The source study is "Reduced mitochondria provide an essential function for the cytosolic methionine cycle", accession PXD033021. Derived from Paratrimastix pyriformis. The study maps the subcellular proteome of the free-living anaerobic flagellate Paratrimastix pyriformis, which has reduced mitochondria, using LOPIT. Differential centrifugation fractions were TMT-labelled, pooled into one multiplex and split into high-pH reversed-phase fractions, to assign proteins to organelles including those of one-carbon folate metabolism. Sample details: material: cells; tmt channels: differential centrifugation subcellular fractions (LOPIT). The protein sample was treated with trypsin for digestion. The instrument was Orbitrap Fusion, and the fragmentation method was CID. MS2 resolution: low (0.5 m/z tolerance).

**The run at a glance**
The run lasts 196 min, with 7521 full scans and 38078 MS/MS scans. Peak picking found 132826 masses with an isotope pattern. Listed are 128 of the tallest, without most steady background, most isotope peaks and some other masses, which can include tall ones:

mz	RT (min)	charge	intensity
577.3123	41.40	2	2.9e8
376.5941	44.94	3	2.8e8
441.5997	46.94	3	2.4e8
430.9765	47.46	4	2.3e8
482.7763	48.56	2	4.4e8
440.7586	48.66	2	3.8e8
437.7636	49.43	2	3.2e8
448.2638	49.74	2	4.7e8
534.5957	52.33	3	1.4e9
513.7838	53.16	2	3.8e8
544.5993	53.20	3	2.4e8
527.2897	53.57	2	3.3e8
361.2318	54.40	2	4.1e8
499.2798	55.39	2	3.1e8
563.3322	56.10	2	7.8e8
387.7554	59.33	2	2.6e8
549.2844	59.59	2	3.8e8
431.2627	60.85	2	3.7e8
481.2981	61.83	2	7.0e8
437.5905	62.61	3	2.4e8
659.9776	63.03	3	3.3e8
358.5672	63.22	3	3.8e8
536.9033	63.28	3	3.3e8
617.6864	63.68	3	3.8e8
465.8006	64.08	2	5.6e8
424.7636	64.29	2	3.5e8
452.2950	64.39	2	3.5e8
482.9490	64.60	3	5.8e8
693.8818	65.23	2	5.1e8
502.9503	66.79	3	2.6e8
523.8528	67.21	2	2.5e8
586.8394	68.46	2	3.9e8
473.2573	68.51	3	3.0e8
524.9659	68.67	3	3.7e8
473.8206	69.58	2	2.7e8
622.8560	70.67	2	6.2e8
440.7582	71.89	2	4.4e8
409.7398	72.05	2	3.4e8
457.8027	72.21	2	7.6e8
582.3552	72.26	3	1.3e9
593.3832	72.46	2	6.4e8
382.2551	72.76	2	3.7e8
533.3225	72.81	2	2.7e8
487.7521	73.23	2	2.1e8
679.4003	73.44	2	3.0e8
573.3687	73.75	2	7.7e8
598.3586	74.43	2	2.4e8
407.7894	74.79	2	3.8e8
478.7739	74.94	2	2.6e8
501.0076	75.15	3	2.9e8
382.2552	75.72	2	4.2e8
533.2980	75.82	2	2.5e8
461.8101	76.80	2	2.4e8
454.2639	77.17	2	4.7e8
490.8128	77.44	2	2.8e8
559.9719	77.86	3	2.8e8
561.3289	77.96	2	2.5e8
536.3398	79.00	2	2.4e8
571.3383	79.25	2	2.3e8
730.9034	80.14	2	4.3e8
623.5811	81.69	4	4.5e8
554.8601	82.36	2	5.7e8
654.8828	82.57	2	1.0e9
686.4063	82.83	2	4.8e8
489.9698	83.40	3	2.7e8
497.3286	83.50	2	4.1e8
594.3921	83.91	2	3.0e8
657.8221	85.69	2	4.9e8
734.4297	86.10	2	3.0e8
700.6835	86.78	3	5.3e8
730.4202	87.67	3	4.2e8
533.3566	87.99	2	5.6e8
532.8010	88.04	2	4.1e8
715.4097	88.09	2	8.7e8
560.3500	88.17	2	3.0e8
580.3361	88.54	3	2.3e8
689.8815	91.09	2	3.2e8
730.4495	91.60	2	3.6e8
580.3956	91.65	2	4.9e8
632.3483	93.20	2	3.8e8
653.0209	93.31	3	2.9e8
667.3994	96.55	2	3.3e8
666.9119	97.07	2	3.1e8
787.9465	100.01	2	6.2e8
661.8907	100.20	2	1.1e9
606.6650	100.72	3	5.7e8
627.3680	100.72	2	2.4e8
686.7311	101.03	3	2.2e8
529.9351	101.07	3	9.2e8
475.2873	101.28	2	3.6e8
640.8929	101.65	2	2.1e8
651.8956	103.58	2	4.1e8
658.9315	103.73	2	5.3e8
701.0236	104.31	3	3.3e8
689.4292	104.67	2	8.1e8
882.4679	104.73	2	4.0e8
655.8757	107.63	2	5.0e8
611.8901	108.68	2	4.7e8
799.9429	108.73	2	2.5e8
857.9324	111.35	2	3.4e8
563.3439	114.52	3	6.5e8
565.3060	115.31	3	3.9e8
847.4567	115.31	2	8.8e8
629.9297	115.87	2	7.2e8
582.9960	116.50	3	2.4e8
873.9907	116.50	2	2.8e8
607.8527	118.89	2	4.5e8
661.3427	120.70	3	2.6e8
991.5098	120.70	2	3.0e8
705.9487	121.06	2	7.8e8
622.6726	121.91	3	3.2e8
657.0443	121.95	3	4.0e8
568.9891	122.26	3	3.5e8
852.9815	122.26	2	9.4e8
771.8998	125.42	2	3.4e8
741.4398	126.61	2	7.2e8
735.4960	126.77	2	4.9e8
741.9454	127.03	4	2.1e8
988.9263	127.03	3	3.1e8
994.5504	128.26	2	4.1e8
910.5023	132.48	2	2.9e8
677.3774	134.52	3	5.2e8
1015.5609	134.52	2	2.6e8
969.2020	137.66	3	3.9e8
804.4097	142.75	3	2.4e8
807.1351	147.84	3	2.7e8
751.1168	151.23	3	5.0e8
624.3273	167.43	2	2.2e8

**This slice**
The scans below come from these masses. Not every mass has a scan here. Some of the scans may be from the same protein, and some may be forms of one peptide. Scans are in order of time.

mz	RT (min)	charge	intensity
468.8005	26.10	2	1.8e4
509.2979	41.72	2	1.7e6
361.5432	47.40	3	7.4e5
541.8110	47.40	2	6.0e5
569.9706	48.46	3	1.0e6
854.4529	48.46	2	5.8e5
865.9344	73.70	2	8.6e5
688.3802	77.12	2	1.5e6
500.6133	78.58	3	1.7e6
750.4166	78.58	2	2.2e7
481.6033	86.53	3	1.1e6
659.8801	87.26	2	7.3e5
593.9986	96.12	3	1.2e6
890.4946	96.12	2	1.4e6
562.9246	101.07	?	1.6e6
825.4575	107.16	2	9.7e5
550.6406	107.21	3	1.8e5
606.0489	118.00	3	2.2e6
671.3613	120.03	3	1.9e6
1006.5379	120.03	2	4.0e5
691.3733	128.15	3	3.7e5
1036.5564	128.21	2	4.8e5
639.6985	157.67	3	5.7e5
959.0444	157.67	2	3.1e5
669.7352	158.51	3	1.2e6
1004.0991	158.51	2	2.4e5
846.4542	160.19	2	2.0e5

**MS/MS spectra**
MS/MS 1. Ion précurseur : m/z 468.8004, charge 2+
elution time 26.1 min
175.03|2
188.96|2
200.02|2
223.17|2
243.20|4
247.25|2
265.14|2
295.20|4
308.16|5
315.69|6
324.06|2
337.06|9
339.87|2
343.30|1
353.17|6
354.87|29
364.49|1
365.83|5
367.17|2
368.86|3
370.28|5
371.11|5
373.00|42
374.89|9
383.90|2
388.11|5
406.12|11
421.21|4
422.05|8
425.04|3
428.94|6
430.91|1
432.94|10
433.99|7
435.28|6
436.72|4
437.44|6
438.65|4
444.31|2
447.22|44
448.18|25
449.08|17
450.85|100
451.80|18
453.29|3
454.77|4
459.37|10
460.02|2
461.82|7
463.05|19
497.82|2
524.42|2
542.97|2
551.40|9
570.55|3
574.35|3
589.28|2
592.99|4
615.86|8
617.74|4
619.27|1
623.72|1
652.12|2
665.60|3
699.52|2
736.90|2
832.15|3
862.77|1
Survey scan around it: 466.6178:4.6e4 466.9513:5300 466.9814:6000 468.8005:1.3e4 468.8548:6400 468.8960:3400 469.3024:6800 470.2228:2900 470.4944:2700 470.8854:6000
Peptide: no peptide assigned

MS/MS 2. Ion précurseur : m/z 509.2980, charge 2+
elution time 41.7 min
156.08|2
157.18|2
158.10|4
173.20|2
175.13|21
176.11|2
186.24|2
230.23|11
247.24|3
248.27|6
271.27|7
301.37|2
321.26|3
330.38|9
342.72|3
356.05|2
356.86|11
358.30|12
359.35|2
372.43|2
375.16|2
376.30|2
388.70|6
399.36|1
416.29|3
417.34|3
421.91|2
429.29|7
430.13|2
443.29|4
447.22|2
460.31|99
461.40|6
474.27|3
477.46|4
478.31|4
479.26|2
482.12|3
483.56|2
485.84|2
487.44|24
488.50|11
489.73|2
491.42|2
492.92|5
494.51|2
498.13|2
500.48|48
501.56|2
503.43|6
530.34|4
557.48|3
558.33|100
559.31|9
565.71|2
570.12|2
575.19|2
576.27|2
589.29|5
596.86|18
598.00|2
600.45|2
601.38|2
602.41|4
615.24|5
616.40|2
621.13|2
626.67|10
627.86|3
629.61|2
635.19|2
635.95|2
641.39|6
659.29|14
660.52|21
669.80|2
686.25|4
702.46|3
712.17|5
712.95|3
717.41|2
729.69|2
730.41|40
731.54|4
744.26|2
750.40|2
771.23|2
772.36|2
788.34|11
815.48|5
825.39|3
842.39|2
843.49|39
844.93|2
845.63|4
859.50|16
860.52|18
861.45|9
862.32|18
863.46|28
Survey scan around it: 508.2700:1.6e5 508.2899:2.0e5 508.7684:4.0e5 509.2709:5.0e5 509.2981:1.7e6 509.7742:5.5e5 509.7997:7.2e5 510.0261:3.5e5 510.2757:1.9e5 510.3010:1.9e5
Peptide: (+229.16)-QAETALR
Posterior probability: 0.85
From: NAD-dependent epimerase/dehydratase family protein (PAPYR_2414, A0ABQ8USP5)
Annotated peaks: y1 at 175.13, y4 at 460.31, y5 at 589.29, y6 at 660.52, b1 at 358.30, b2 at 429.29, b3 at 558.33, b4 at 659.29, b5 at 730.41, b6 at 843.49, y1-NH3 at 158.10, y4-NH3 at 443.29, b4-H2O at 641.39, b6-H2O at 825.39, a3 at 530.34, a5 at 702.46, a6 at 815.48, precursor-H2O^2 at 500.48, b2 13C at 430.13, y4 13C at 461.40, b3 13C at 559.31, b5 13C at 731.54

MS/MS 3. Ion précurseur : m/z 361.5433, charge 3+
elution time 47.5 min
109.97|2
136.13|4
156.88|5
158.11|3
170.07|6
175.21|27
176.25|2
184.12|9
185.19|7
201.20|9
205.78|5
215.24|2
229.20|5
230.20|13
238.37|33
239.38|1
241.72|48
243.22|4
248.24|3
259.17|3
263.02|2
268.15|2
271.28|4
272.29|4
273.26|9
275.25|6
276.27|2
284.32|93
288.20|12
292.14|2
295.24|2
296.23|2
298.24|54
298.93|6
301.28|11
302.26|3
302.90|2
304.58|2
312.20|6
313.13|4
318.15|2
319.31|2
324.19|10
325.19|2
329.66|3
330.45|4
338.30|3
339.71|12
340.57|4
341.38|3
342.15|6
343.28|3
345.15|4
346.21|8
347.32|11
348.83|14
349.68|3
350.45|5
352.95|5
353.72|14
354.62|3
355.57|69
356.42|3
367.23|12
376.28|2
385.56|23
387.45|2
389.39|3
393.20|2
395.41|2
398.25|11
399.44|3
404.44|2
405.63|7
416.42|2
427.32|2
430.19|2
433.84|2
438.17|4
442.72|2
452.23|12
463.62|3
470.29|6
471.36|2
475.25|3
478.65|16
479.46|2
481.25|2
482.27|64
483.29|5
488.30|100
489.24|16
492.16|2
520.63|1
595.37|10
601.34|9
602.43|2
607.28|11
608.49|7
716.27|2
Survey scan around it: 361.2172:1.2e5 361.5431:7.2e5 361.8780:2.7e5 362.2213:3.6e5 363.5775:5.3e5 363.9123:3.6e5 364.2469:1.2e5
Peptide: (+229.16)-HDLEAIR
Posterior probability: 0.98
From: MYND-type domain-containing protein (PAPYR_397, A0ABQ8UVL0)
Annotated peaks: y1 at 175.21, y2 at 288.20, y4 at 488.30, y5 at 601.34, y5^2 at 301.28, b1 at 367.23, b1^2 at 184.12, b2 at 482.27, b2^2 at 241.72, b3 at 595.37, b3^2 at 298.24, b5^2 at 398.25, b4-H2O^2 at 353.72, precursor-H2O^3 at 355.57, b2 13C at 483.29, y4 13C at 489.24, y5 13C at 602.43

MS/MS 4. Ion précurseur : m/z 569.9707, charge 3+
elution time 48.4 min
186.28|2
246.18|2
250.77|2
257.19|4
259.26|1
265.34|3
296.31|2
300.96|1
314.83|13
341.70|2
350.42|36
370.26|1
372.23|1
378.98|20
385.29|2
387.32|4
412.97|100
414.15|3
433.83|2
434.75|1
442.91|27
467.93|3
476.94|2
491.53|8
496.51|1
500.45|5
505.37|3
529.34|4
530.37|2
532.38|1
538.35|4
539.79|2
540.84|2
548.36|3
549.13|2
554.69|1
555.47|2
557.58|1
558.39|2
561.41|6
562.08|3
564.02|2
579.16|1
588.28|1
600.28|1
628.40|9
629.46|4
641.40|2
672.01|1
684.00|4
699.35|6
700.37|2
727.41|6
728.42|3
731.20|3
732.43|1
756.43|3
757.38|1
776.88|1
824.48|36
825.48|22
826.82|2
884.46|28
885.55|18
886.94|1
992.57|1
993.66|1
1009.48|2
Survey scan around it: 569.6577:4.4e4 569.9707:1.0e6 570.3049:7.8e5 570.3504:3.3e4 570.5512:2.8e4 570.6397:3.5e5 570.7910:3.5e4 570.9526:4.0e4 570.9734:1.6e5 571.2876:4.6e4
Peptide: (+229.16)-AAQQAGQPPTPGEAR
Posterior probability: 0.99
From: TFIIS N-terminal domain-containing protein (PAPYR_9620, A0ABQ8U820)
Annotated peaks: y2 at 246.18, y5 at 529.34, y5^2 at 265.34, y7 at 727.41, y8 at 824.48, y8^2 at 412.97, y10^2 at 505.37, y11^2 at 540.84, b3 at 500.45, b4 at 628.40, b4^2 at 314.83, b5 at 699.35, b5^2 at 350.42, b6 at 756.43, b6^2 at 378.98, b7 at 884.46, b7^2 at 442.91, b8^2 at 491.53, y9-H2O^2 at 467.93, y5 13C at 530.37, b4 13C at 629.46, b5 13C at 700.37, b6 13C at 757.38, y8 13C at 825.48, b7 13C at 885.55

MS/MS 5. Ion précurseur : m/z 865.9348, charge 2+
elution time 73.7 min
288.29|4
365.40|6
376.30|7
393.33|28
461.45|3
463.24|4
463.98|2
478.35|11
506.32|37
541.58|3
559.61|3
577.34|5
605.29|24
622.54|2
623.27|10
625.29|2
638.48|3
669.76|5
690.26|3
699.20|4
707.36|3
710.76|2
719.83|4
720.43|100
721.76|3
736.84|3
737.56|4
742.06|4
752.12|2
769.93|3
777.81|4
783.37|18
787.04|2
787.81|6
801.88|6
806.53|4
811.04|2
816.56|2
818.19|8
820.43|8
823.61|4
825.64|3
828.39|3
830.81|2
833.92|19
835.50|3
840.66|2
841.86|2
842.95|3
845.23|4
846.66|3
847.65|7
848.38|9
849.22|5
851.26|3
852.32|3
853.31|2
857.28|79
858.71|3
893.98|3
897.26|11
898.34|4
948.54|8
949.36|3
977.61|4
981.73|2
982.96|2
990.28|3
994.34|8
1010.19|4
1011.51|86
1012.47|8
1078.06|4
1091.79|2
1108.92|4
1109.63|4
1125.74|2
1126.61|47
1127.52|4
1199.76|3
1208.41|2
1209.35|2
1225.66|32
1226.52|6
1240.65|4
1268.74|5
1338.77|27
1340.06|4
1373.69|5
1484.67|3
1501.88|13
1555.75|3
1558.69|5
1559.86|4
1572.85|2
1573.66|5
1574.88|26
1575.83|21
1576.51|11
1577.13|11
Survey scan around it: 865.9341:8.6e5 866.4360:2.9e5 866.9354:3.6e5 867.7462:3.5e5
Peptide: (+229.16)-YLVDNNC(+57.02)C(+57.02)SK(+229.16)
Posterior probability: 0.99
From: NAD-dependent epimerase/dehydratase family protein (PAPYR_2414, A0ABQ8USP5)
Annotated peaks: y1 at 376.30, y2 at 463.24, y3 at 623.27, y4 at 783.37, y5 at 897.26, y6 at 1011.51, y7 at 1126.61, y8 at 1225.66, y9 at 1338.77, b1 at 393.33, b2 at 506.32, b4 at 720.43, b6 at 948.54, b8 at 1268.74, y6-NH3 at 994.34, b5-H2O at 816.56, a1 at 365.40, a2 at 478.35, a3 at 577.34, b3 or y3-H2O at 605.29, precursor-H2O^2 at 857.28, y5 13C at 898.34, b6 13C at 949.36, y6 13C at 1012.47, y7 13C at 1127.52, y8 13C at 1226.52

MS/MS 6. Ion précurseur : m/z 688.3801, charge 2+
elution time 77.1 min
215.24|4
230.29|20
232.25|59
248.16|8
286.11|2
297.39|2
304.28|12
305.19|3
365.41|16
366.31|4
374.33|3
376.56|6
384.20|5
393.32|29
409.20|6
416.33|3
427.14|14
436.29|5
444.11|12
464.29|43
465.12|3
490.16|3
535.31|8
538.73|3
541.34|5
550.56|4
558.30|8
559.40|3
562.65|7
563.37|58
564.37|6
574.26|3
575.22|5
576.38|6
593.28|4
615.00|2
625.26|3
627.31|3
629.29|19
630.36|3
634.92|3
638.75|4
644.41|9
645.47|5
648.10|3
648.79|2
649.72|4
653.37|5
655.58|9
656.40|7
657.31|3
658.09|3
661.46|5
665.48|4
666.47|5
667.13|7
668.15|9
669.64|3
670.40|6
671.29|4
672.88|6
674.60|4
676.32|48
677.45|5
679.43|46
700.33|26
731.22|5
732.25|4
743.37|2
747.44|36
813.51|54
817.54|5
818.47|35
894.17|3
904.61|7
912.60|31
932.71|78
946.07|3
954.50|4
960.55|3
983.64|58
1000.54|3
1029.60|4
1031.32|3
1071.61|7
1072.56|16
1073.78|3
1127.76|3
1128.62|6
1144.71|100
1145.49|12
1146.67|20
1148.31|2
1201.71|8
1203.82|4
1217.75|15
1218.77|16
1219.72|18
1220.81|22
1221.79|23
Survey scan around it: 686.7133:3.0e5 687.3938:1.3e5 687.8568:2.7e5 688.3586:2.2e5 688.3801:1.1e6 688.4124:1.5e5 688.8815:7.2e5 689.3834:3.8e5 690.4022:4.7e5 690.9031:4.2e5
Peptide: (+229.16)-YAVIAANPDGR
Posterior probability: 0.99
From: MYND-type domain-containing protein (PAPYR_397, A0ABQ8UVL0)
Annotated peaks: y2 at 232.25, y4 at 444.11, y5 at 558.30, y6 at 629.29, y7 at 700.33, y8 at 813.51, y9 at 912.60, y10 at 983.64, b1 at 393.32, b2 at 464.29, b3 at 563.37, b4 at 676.32, b5 at 747.44, b6 at 818.47, b7 at 932.71, b8 at 1029.60, b9 at 1144.71, b10 at 1201.71, y2-NH3 at 215.24, y4-NH3 at 427.14, y5-NH3 at 541.34, a1 at 365.41, a2 at 436.29, a3 at 535.31, precursor-H2O^2 at 679.43, b2 13C at 465.12, y5 13C at 559.40, b3 13C at 564.37, y6 13C at 630.36, b4 13C at 677.45

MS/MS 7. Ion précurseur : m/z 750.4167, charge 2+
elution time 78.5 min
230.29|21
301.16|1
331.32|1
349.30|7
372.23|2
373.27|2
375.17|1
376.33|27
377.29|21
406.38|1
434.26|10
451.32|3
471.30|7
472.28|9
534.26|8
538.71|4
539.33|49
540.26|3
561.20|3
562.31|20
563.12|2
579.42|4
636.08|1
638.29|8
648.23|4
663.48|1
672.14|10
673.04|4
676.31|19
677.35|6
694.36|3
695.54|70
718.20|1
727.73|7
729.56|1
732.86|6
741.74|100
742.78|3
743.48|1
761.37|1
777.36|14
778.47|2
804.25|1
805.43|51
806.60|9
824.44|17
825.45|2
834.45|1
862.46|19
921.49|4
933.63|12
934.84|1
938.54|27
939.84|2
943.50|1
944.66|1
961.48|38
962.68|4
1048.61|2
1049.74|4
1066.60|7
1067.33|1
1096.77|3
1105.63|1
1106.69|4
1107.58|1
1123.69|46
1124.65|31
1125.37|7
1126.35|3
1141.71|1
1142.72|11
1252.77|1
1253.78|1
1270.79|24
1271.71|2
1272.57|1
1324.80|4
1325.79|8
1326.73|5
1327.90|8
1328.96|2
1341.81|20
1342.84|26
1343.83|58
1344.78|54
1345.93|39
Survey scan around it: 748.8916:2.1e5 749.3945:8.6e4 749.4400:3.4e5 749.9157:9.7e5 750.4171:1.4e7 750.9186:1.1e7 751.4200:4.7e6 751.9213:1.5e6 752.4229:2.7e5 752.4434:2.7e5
Peptide: (+229.16)-FGQNEGVYK(+229.16)
Posterior probability: 0.99
From: NAD-dependent epimerase/dehydratase family protein (PAPYR_2414, A0ABQ8USP5)
Annotated peaks: y1 at 376.33, y2 at 539.33, y3 at 638.29, y4 at 695.54, y5 at 824.44, y6 at 938.54, y7 at 1066.60, y8 at 1123.69, b1 at 377.29, b2 at 434.26, b3 at 562.31, b4 at 676.31, b5 at 805.43, b6 at 862.46, b7 at 961.48, y6-NH3 at 921.49, y7-H2O at 1048.61, a1 at 349.30, a3 at 534.26, a5 at 777.36, precursor-H2O^2 at 741.74, y2 13C at 540.26, b3 13C at 563.12, b4 13C at 677.35, b5 13C at 806.60, y5 13C at 825.45, b7 13C at 962.68

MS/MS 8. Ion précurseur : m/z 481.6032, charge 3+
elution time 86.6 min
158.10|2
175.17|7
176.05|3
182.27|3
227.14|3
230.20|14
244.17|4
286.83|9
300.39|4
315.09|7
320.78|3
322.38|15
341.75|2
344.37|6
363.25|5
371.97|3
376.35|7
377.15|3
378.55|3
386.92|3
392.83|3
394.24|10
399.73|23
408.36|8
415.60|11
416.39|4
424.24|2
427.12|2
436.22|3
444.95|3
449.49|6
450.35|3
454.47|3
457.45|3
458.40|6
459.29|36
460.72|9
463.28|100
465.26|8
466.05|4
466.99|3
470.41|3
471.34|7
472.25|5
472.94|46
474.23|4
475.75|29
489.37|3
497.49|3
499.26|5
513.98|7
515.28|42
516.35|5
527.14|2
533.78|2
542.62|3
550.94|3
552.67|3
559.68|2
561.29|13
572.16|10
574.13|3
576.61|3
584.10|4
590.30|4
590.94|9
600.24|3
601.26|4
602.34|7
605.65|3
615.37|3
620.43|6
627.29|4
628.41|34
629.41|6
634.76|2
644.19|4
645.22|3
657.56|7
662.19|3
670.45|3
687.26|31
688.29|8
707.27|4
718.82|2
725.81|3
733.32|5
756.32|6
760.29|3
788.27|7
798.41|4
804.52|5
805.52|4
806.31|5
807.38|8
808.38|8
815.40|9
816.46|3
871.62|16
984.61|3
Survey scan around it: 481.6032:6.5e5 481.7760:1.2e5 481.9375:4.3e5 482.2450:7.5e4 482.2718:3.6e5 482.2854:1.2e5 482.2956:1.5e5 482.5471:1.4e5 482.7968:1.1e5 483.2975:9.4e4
Peptide: (+229.16)-EVGIQDIHFR
Posterior probability: 0.99
From: Elongator complex protein 3 (PAPYR_5093, A0ABQ8UII1)
Annotated peaks: y1 at 175.17, y2 at 322.38, y3 at 459.29, y4 at 572.16, y4^2 at 286.83, y5 at 687.26, y6 at 815.40, y6^2 at 408.36, b2 at 458.40, b3 at 515.28, b4 at 628.41, b6 at 871.62, b7 at 984.61, b8^2 at 561.29, y3^2 or y5^3 at 230.20, precursor-H2O^3 at 475.75, b3 13C at 516.35, b4 13C at 629.41, y5 13C at 688.29, y6 13C at 816.46

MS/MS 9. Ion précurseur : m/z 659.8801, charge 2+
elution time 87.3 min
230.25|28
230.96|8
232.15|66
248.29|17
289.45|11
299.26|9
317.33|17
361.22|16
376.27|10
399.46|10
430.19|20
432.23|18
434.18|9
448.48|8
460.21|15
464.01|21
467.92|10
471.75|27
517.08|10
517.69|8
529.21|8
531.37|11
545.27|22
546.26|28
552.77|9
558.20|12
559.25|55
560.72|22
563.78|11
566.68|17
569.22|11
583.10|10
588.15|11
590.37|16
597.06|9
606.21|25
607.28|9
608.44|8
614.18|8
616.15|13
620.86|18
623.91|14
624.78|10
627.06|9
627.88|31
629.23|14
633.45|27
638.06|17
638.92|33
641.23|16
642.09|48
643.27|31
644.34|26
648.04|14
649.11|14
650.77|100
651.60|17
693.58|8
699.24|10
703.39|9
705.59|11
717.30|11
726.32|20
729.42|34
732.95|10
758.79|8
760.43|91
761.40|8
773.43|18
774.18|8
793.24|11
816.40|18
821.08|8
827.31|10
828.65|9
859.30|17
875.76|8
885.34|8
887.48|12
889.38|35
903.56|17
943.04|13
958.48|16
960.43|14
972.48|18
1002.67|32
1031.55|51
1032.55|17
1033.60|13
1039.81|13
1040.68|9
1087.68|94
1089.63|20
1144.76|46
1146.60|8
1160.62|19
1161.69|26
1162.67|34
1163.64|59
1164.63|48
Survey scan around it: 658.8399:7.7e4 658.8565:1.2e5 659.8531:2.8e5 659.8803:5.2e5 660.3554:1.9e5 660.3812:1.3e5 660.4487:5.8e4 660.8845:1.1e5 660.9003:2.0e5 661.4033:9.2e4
Peptide: (+229.16)-SLEGLSSGALR
Posterior probability: 0.99
From: Uncharacterized protein (PAPYR_10084, A0ABQ8U6V0)
Annotated peaks: y6 at 590.37, y7 at 703.39, y8 at 760.43, y9 at 889.38, y10 at 1002.67, b1 at 317.33, b2 at 430.19, b3 at 559.25, b4 at 616.15, b5 at 729.42, b6 at 816.40, b7 at 903.56, b8 at 960.43, b9 at 1031.55, b10 at 1144.76, a3 at 531.37, precursor-H2O^2 at 650.77, y8 13C at 761.40, b9 13C at 1032.55

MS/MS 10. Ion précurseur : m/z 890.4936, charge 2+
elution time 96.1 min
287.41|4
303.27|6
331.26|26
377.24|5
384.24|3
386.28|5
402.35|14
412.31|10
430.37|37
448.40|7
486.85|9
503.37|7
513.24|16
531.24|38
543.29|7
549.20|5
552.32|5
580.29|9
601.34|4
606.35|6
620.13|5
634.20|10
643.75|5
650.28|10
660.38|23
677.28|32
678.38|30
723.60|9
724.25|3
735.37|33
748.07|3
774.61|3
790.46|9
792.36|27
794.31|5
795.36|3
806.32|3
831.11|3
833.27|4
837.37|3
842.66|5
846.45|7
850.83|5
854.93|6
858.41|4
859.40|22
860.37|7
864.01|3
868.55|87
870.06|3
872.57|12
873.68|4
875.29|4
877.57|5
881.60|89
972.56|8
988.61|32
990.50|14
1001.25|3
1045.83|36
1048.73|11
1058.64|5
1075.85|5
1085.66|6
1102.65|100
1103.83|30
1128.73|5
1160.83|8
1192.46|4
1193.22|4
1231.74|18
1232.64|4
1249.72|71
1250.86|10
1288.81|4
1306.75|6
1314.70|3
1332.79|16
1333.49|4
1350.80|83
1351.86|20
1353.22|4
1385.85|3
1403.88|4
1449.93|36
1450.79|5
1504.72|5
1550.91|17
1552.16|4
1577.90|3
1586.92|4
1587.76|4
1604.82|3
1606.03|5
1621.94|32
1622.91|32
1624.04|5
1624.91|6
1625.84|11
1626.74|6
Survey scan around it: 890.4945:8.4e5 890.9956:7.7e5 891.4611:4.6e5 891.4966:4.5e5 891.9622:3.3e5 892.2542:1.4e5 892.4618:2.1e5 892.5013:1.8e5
Peptide: (+229.16)-TVTFGGPTLGATATTR
Posterior probability: 0.99
From: Uncharacterized protein (PAPYR_468, A0ABQ8UY47)
Annotated peaks: y3 at 377.24, y4 at 448.40, y5 at 549.20, y7 at 677.28, y8 at 790.46, y10 at 988.61, y11 at 1045.83, y12 at 1102.65, y13 at 1249.72, y14 at 1350.80, y15 at 1449.93, b1 at 331.26, b2 at 430.37, b3 at 531.24, b5 at 735.37, b6 at 792.36, b8 at 990.50, b10 at 1160.83, b11 at 1231.74, b12 at 1332.79, b13 at 1403.88, b15 at 1606.03, b2-H2O at 412.31, b3-H2O at 513.24, b6-H2O at 774.61, b7-NH3 at 872.57, b8-H2O at 972.56, b12-H2O at 1314.70, b13-H2O at 1385.85, a1 at 303.27, a2 at 402.35, a3 at 503.37, a4 at 650.28, a15 at 1577.90, b4-H2O or y7-NH3 at 660.38, precursor-H2O^2 at 881.60, y13 13C at 1250.86, y14 13C at 1351.86, y15 13C at 1450.79

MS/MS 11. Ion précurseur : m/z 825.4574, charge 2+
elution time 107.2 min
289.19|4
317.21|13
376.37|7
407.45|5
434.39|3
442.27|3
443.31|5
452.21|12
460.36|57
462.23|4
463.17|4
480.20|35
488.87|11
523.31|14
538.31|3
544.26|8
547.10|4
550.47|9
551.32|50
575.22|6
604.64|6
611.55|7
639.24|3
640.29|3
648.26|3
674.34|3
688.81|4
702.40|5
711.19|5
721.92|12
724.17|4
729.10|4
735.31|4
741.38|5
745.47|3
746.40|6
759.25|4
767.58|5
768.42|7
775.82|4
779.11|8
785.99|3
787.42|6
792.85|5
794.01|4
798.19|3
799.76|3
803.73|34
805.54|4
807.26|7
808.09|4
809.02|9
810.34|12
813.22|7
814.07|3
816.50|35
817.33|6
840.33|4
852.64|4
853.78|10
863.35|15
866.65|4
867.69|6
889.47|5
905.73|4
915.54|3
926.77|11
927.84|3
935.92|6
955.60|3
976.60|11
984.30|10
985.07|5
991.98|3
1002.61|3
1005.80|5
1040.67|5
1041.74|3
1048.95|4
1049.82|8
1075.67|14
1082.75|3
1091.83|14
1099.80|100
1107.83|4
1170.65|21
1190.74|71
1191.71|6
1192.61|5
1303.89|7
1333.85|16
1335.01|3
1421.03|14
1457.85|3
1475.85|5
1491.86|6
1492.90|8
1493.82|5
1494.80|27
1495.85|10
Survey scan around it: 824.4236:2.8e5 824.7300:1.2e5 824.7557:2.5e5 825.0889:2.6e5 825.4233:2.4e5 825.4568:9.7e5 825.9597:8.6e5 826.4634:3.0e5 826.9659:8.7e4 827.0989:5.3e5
Peptide: (+229.16)-SYAPSQLVDLTAR
Posterior probability: 0.99
From: Elongator complex protein 3 (PAPYR_5093, A0ABQ8UII1)
Annotated peaks: y4 at 460.36, y6 at 674.34, y7 at 787.42, y8 at 915.54, y9 at 1002.61, y10 at 1099.80, y10^2 at 550.47, y11 at 1170.65, y12 at 1333.85, b1 at 317.21, b2 at 480.20, b3 at 551.32, b5 at 735.31, b6 at 863.35, b7 at 976.60, b8 at 1075.67, b9 at 1190.74, b10 at 1303.89, b12 at 1475.85, y4-H2O at 442.27, y4-NH3 at 443.31, b2-H2O at 462.23, b12-H2O at 1457.85, a1 at 289.19, a2 at 452.21, a3 at 523.31, precursor-H2O^2 at 816.50, b9 13C at 1191.71, y12 13C at 1335.01

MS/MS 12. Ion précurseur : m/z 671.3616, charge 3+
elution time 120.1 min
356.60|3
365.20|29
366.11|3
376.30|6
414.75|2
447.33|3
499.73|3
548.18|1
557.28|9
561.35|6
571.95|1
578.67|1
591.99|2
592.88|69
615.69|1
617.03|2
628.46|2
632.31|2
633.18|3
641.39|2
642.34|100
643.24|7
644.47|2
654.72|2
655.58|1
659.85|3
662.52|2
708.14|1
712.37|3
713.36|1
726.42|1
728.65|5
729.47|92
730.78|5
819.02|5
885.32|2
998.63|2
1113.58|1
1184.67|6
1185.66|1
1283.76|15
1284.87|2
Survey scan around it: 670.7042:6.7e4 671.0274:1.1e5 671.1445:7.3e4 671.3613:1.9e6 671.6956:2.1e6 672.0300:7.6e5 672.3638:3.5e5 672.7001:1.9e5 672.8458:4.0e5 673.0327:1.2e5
Peptide: (+229.16)-FGGSC(+57.02)FLDAVPANAK(+229.16)
Posterior probability: 0.99
From: USP domain-containing protein (PAPYR_7907, A0ABQ8UIY8)
Annotated peaks: y1 at 376.30, y2 at 447.33, y3 at 561.35, y4 at 632.31, y5 at 729.47, y5^2 at 365.20, y6^2 at 414.75, b6 at 885.32, b7^2 at 499.73, b8 at 1113.58, b8^2 at 557.28, b9 at 1184.67, b9^2 at 592.88, b10 at 1283.76, b10^2 at 642.34, y5-NH3 at 712.37, y5-NH3 13C at 713.36, b9 13C at 1185.66, b10 13C at 1284.87

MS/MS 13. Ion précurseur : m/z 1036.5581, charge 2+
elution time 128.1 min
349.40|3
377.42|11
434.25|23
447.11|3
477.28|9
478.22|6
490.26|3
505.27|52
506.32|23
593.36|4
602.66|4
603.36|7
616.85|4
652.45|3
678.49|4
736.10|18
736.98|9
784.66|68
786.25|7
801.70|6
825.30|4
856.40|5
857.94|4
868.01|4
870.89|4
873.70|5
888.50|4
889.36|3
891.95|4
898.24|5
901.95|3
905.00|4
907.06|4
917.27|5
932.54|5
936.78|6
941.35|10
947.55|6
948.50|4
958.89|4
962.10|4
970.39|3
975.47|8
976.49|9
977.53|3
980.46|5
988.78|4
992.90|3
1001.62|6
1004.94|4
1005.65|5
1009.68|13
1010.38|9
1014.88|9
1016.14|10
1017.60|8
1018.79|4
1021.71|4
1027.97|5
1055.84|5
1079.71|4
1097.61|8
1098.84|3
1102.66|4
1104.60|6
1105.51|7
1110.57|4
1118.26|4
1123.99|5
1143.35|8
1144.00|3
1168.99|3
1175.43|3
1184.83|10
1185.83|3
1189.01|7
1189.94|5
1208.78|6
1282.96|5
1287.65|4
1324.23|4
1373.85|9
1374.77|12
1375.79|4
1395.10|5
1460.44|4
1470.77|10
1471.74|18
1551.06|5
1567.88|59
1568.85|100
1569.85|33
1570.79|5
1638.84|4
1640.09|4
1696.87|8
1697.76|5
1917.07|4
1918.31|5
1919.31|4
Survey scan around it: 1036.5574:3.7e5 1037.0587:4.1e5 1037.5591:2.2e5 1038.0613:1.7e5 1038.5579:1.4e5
Peptide: (+229.16)-FGAPPPTAESPLTSALMR
Posterior probability: 0.99
From: USP domain-containing protein (PAPYR_7907, A0ABQ8UIY8)
Annotated peaks: y4 at 490.26, y8 at 888.50, y9 at 975.47, y10 at 1104.60, y13 at 1373.85, y14 at 1470.77, y14^2 at 736.10, y15 at 1567.88, y15^2 at 784.66, y16 at 1638.84, b1 at 377.42, b2 at 434.25, b3 at 505.27, b9 at 1097.61, b10 at 1184.83, a1 at 349.40, a3 at 477.28, b3 13C at 506.32, b10 13C at 1185.83

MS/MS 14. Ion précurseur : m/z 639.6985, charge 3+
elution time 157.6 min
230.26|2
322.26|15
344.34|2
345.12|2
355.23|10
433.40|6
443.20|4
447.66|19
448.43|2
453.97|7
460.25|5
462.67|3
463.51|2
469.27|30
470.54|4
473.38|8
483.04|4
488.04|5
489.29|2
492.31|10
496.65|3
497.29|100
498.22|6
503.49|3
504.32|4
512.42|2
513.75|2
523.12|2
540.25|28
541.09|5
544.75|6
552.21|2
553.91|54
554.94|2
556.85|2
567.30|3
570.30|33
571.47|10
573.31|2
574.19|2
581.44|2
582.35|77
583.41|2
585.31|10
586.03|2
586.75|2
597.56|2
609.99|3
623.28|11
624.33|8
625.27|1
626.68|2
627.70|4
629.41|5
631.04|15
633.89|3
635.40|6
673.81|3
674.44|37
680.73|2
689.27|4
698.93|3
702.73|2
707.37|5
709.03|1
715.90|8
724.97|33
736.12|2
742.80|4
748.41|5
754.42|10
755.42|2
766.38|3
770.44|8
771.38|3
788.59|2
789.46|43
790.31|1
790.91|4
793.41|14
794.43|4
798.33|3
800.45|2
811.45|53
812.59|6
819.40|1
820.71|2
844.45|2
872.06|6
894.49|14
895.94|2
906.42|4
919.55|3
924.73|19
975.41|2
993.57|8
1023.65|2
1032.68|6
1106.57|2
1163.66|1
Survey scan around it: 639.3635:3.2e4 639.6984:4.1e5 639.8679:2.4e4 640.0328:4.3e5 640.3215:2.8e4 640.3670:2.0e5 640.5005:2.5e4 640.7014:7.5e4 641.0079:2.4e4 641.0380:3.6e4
Peptide: (+229.16)-NPVPEQVLGLATFFR
Posterior probability: 0.99
From: NAD-dependent epimerase/dehydratase family protein (PAPYR_2414, A0ABQ8USP5)
Annotated peaks: y2 at 322.26, y3 at 469.27, y4 at 570.30, y6 at 754.42, y7 at 811.45, y8 at 924.73, y8^2 at 462.67, y9 at 1023.65, b1 at 344.34, b3 at 540.25, b5 at 766.38, b6 at 894.49, b6^2 at 447.66, b7 at 993.57, b7^2 at 497.29, b8^2 at 553.91, b9 at 1163.66, b9^2 at 582.35, b11^2 at 674.44, b12^2 at 724.97, b14^2 at 872.06, y5-H2O at 623.28, y7-H2O at 793.41, b5-H2O at 748.41, b12-H2O^2 at 715.90, b13-H2O^2 at 789.46, b3 13C at 541.09, y4 13C at 571.47, y6 13C at 755.42, y7 13C at 812.59

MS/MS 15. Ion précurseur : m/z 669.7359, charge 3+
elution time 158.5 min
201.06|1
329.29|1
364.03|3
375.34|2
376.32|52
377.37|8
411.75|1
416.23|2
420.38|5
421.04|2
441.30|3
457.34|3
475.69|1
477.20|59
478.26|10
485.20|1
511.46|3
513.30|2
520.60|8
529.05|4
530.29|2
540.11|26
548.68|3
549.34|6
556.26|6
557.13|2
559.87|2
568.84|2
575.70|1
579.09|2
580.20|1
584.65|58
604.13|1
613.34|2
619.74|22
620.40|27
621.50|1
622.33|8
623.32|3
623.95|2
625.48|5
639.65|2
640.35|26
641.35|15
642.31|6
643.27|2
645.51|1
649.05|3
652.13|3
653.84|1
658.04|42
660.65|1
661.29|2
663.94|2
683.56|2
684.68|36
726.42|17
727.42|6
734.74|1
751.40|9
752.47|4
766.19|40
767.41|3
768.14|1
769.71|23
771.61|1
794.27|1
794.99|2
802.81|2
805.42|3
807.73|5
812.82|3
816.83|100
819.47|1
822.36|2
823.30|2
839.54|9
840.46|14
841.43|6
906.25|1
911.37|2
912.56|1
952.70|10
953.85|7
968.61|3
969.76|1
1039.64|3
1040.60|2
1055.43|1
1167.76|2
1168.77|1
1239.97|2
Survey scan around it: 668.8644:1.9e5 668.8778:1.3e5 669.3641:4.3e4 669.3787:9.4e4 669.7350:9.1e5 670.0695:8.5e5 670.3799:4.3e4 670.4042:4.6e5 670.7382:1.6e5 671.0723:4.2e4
Peptide: (+229.16)-NLVGILLSGAAEYTK(+229.16)
Posterior probability: 0.99
From: USP domain-containing protein (PAPYR_7907, A0ABQ8UIY8)
Annotated peaks: y1 at 376.32, y3 at 640.35, y5 at 840.46, y7 at 968.61, b2 at 457.34, b3 at 556.26, b6 at 839.54, b7 at 952.70, b8 at 1039.64, b10 at 1167.76, b11^2 at 619.74, b12^2 at 684.68, b13^2 at 766.19, b14^2 at 816.83, y3-H2O at 622.33, y4-H2O at 751.40, b8-H2O^2 at 511.46, b9-H2O^2 at 540.11, y2 or b7^2 at 477.20, b10^2 or y9^2 at 584.65, b5 or y12^2 at 726.42, y1 13C at 377.37, b3 13C at 557.13, y5 13C at 841.43, b7 13C at 953.85, y7 13C at 969.76, b8 13C at 1040.60

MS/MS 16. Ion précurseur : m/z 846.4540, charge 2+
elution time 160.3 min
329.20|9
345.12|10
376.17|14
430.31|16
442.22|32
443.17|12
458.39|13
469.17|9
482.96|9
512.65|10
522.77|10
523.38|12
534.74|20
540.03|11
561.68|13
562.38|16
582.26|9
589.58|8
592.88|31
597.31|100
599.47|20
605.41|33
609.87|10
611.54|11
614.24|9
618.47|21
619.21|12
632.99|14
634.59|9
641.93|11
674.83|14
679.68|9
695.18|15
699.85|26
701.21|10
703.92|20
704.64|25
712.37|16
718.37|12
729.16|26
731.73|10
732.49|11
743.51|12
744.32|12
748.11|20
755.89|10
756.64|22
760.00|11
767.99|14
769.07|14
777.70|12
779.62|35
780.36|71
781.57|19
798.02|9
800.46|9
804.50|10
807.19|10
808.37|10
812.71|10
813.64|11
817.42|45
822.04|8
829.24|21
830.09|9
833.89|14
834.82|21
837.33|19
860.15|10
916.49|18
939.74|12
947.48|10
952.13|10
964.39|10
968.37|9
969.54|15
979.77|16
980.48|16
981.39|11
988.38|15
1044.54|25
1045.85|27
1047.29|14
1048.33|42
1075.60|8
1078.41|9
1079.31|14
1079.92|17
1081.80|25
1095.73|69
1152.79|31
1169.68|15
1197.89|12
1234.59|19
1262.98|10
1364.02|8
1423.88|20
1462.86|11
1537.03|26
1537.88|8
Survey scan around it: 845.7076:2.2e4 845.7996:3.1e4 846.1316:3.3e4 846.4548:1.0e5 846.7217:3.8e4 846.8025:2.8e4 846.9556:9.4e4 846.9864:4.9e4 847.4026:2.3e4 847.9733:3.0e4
Peptide: (+229.16)-DLFVLYN(+0.98)GFFAR
Posterior probability: 0.99
From: NAD-dependent epimerase/dehydratase family protein (PAPYR_2414, A0ABQ8USP5)
Annotated peaks: y5 at 597.31, y6 at 712.37, y8 at 988.38, y10 at 1234.59, b1 at 345.12, b2 at 458.39, b3 at 605.41, b4 at 704.64, b5 at 817.42, b6 at 980.48, b7 at 1095.73, b8 at 1152.79, a2 at 430.31, b6 13C at 981.39

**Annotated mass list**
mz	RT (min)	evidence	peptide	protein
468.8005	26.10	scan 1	unassigned	-
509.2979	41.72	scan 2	(+229.16)-QAETALR	NAD-dependent epimerase/dehydratase family protein (A0ABQ8USP5)
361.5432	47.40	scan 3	(+229.16)-HDLEAIR	MYND-type domain-containing protein (A0ABQ8UVL0)
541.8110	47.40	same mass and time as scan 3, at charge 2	(+229.16)-HDLEAIR	MYND-type domain-containing protein (A0ABQ8UVL0)
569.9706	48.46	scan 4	(+229.16)-AAQQAGQPPTPGEAR	TFIIS N-terminal domain-containing protein (A0ABQ8U820)
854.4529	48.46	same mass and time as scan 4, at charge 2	(+229.16)-AAQQAGQPPTPGEAR	TFIIS N-terminal domain-containing protein (A0ABQ8U820)
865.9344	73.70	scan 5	(+229.16)-YLVDNNC(+57.02)C(+57.02)SK(+229.16)	NAD-dependent epimerase/dehydratase family protein (A0ABQ8USP5)
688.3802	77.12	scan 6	(+229.16)-YAVIAANPDGR	MYND-type domain-containing protein (A0ABQ8UVL0)
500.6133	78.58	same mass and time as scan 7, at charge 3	(+229.16)-FGQNEGVYK(+229.16)	NAD-dependent epimerase/dehydratase family protein (A0ABQ8USP5)
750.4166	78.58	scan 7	(+229.16)-FGQNEGVYK(+229.16)	NAD-dependent epimerase/dehydratase family protein (A0ABQ8USP5)
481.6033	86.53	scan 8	(+229.16)-EVGIQDIHFR	Elongator complex protein 3 (A0ABQ8UII1)
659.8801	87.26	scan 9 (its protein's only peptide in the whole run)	(+229.16)-SLEGLSSGALR	Uncharacterized protein (A0ABQ8U6V0) (rests on one peptide)
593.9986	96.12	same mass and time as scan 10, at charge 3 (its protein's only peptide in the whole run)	(+229.16)-TVTFGGPTLGATATTR	Uncharacterized protein (A0ABQ8UY47) (rests on one peptide)
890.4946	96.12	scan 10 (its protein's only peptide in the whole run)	(+229.16)-TVTFGGPTLGATATTR	Uncharacterized protein (A0ABQ8UY47) (rests on one peptide)
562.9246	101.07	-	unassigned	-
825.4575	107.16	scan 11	(+229.16)-SYAPSQLVDLTAR	Elongator complex protein 3 (A0ABQ8UII1)
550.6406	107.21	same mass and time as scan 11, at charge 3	(+229.16)-SYAPSQLVDLTAR	Elongator complex protein 3 (A0ABQ8UII1)
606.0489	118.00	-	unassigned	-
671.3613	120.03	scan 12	(+229.16)-FGGSC(+57.02)FLDAVPANAK(+229.16)	USP domain-containing protein (A0ABQ8UIY8)
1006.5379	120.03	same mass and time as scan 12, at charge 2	(+229.16)-FGGSC(+57.02)FLDAVPANAK(+229.16)	USP domain-containing protein (A0ABQ8UIY8)
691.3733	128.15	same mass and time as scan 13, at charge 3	(+229.16)-FGAPPPTAESPLTSALMR	USP domain-containing protein (A0ABQ8UIY8)
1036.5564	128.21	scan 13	(+229.16)-FGAPPPTAESPLTSALMR	USP domain-containing protein (A0ABQ8UIY8)
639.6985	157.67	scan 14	(+229.16)-NPVPEQVLGLATFFR	NAD-dependent epimerase/dehydratase family protein (A0ABQ8USP5)
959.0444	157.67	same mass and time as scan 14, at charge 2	(+229.16)-NPVPEQVLGLATFFR	NAD-dependent epimerase/dehydratase family protein (A0ABQ8USP5)
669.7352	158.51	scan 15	(+229.16)-NLVGILLSGAAEYTK(+229.16)	USP domain-containing protein (A0ABQ8UIY8)
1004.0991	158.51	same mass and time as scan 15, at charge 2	(+229.16)-NLVGILLSGAAEYTK(+229.16)	USP domain-containing protein (A0ABQ8UIY8)
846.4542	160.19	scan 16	(+229.16)-DLFVLYN(+0.98)GFFAR	NAD-dependent epimerase/dehydratase family protein (A0ABQ8USP5)

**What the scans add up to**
- Scans 2, 5, 7, 14 and 16: 5 peptides of NAD-dependent epimerase/dehydratase family protein (PAPYR_2414, A0ABQ8USP5). These scans cover residues 5555-5564, 5625-5633, 5689-5695 and 6278-6304 of its 6895 residues.
- Scans 3 and 6: 2 peptides of MYND-type domain-containing protein (PAPYR_397, A0ABQ8UVL0). These scans cover residues 116-122 and 212-222 of its 460 residues.
- Scans 8 and 11: 2 peptides of Elongator complex protein 3 (PAPYR_5093, A0ABQ8UII1). These scans cover residues 312-324 and 379-388 of its 591 residues.
- Scans 12, 13 and 15: 3 peptides of USP domain-containing protein (PAPYR_7907, A0ABQ8UIY8). These scans cover residues 568-585, 894-908 and 984-998 of its 1945 residues.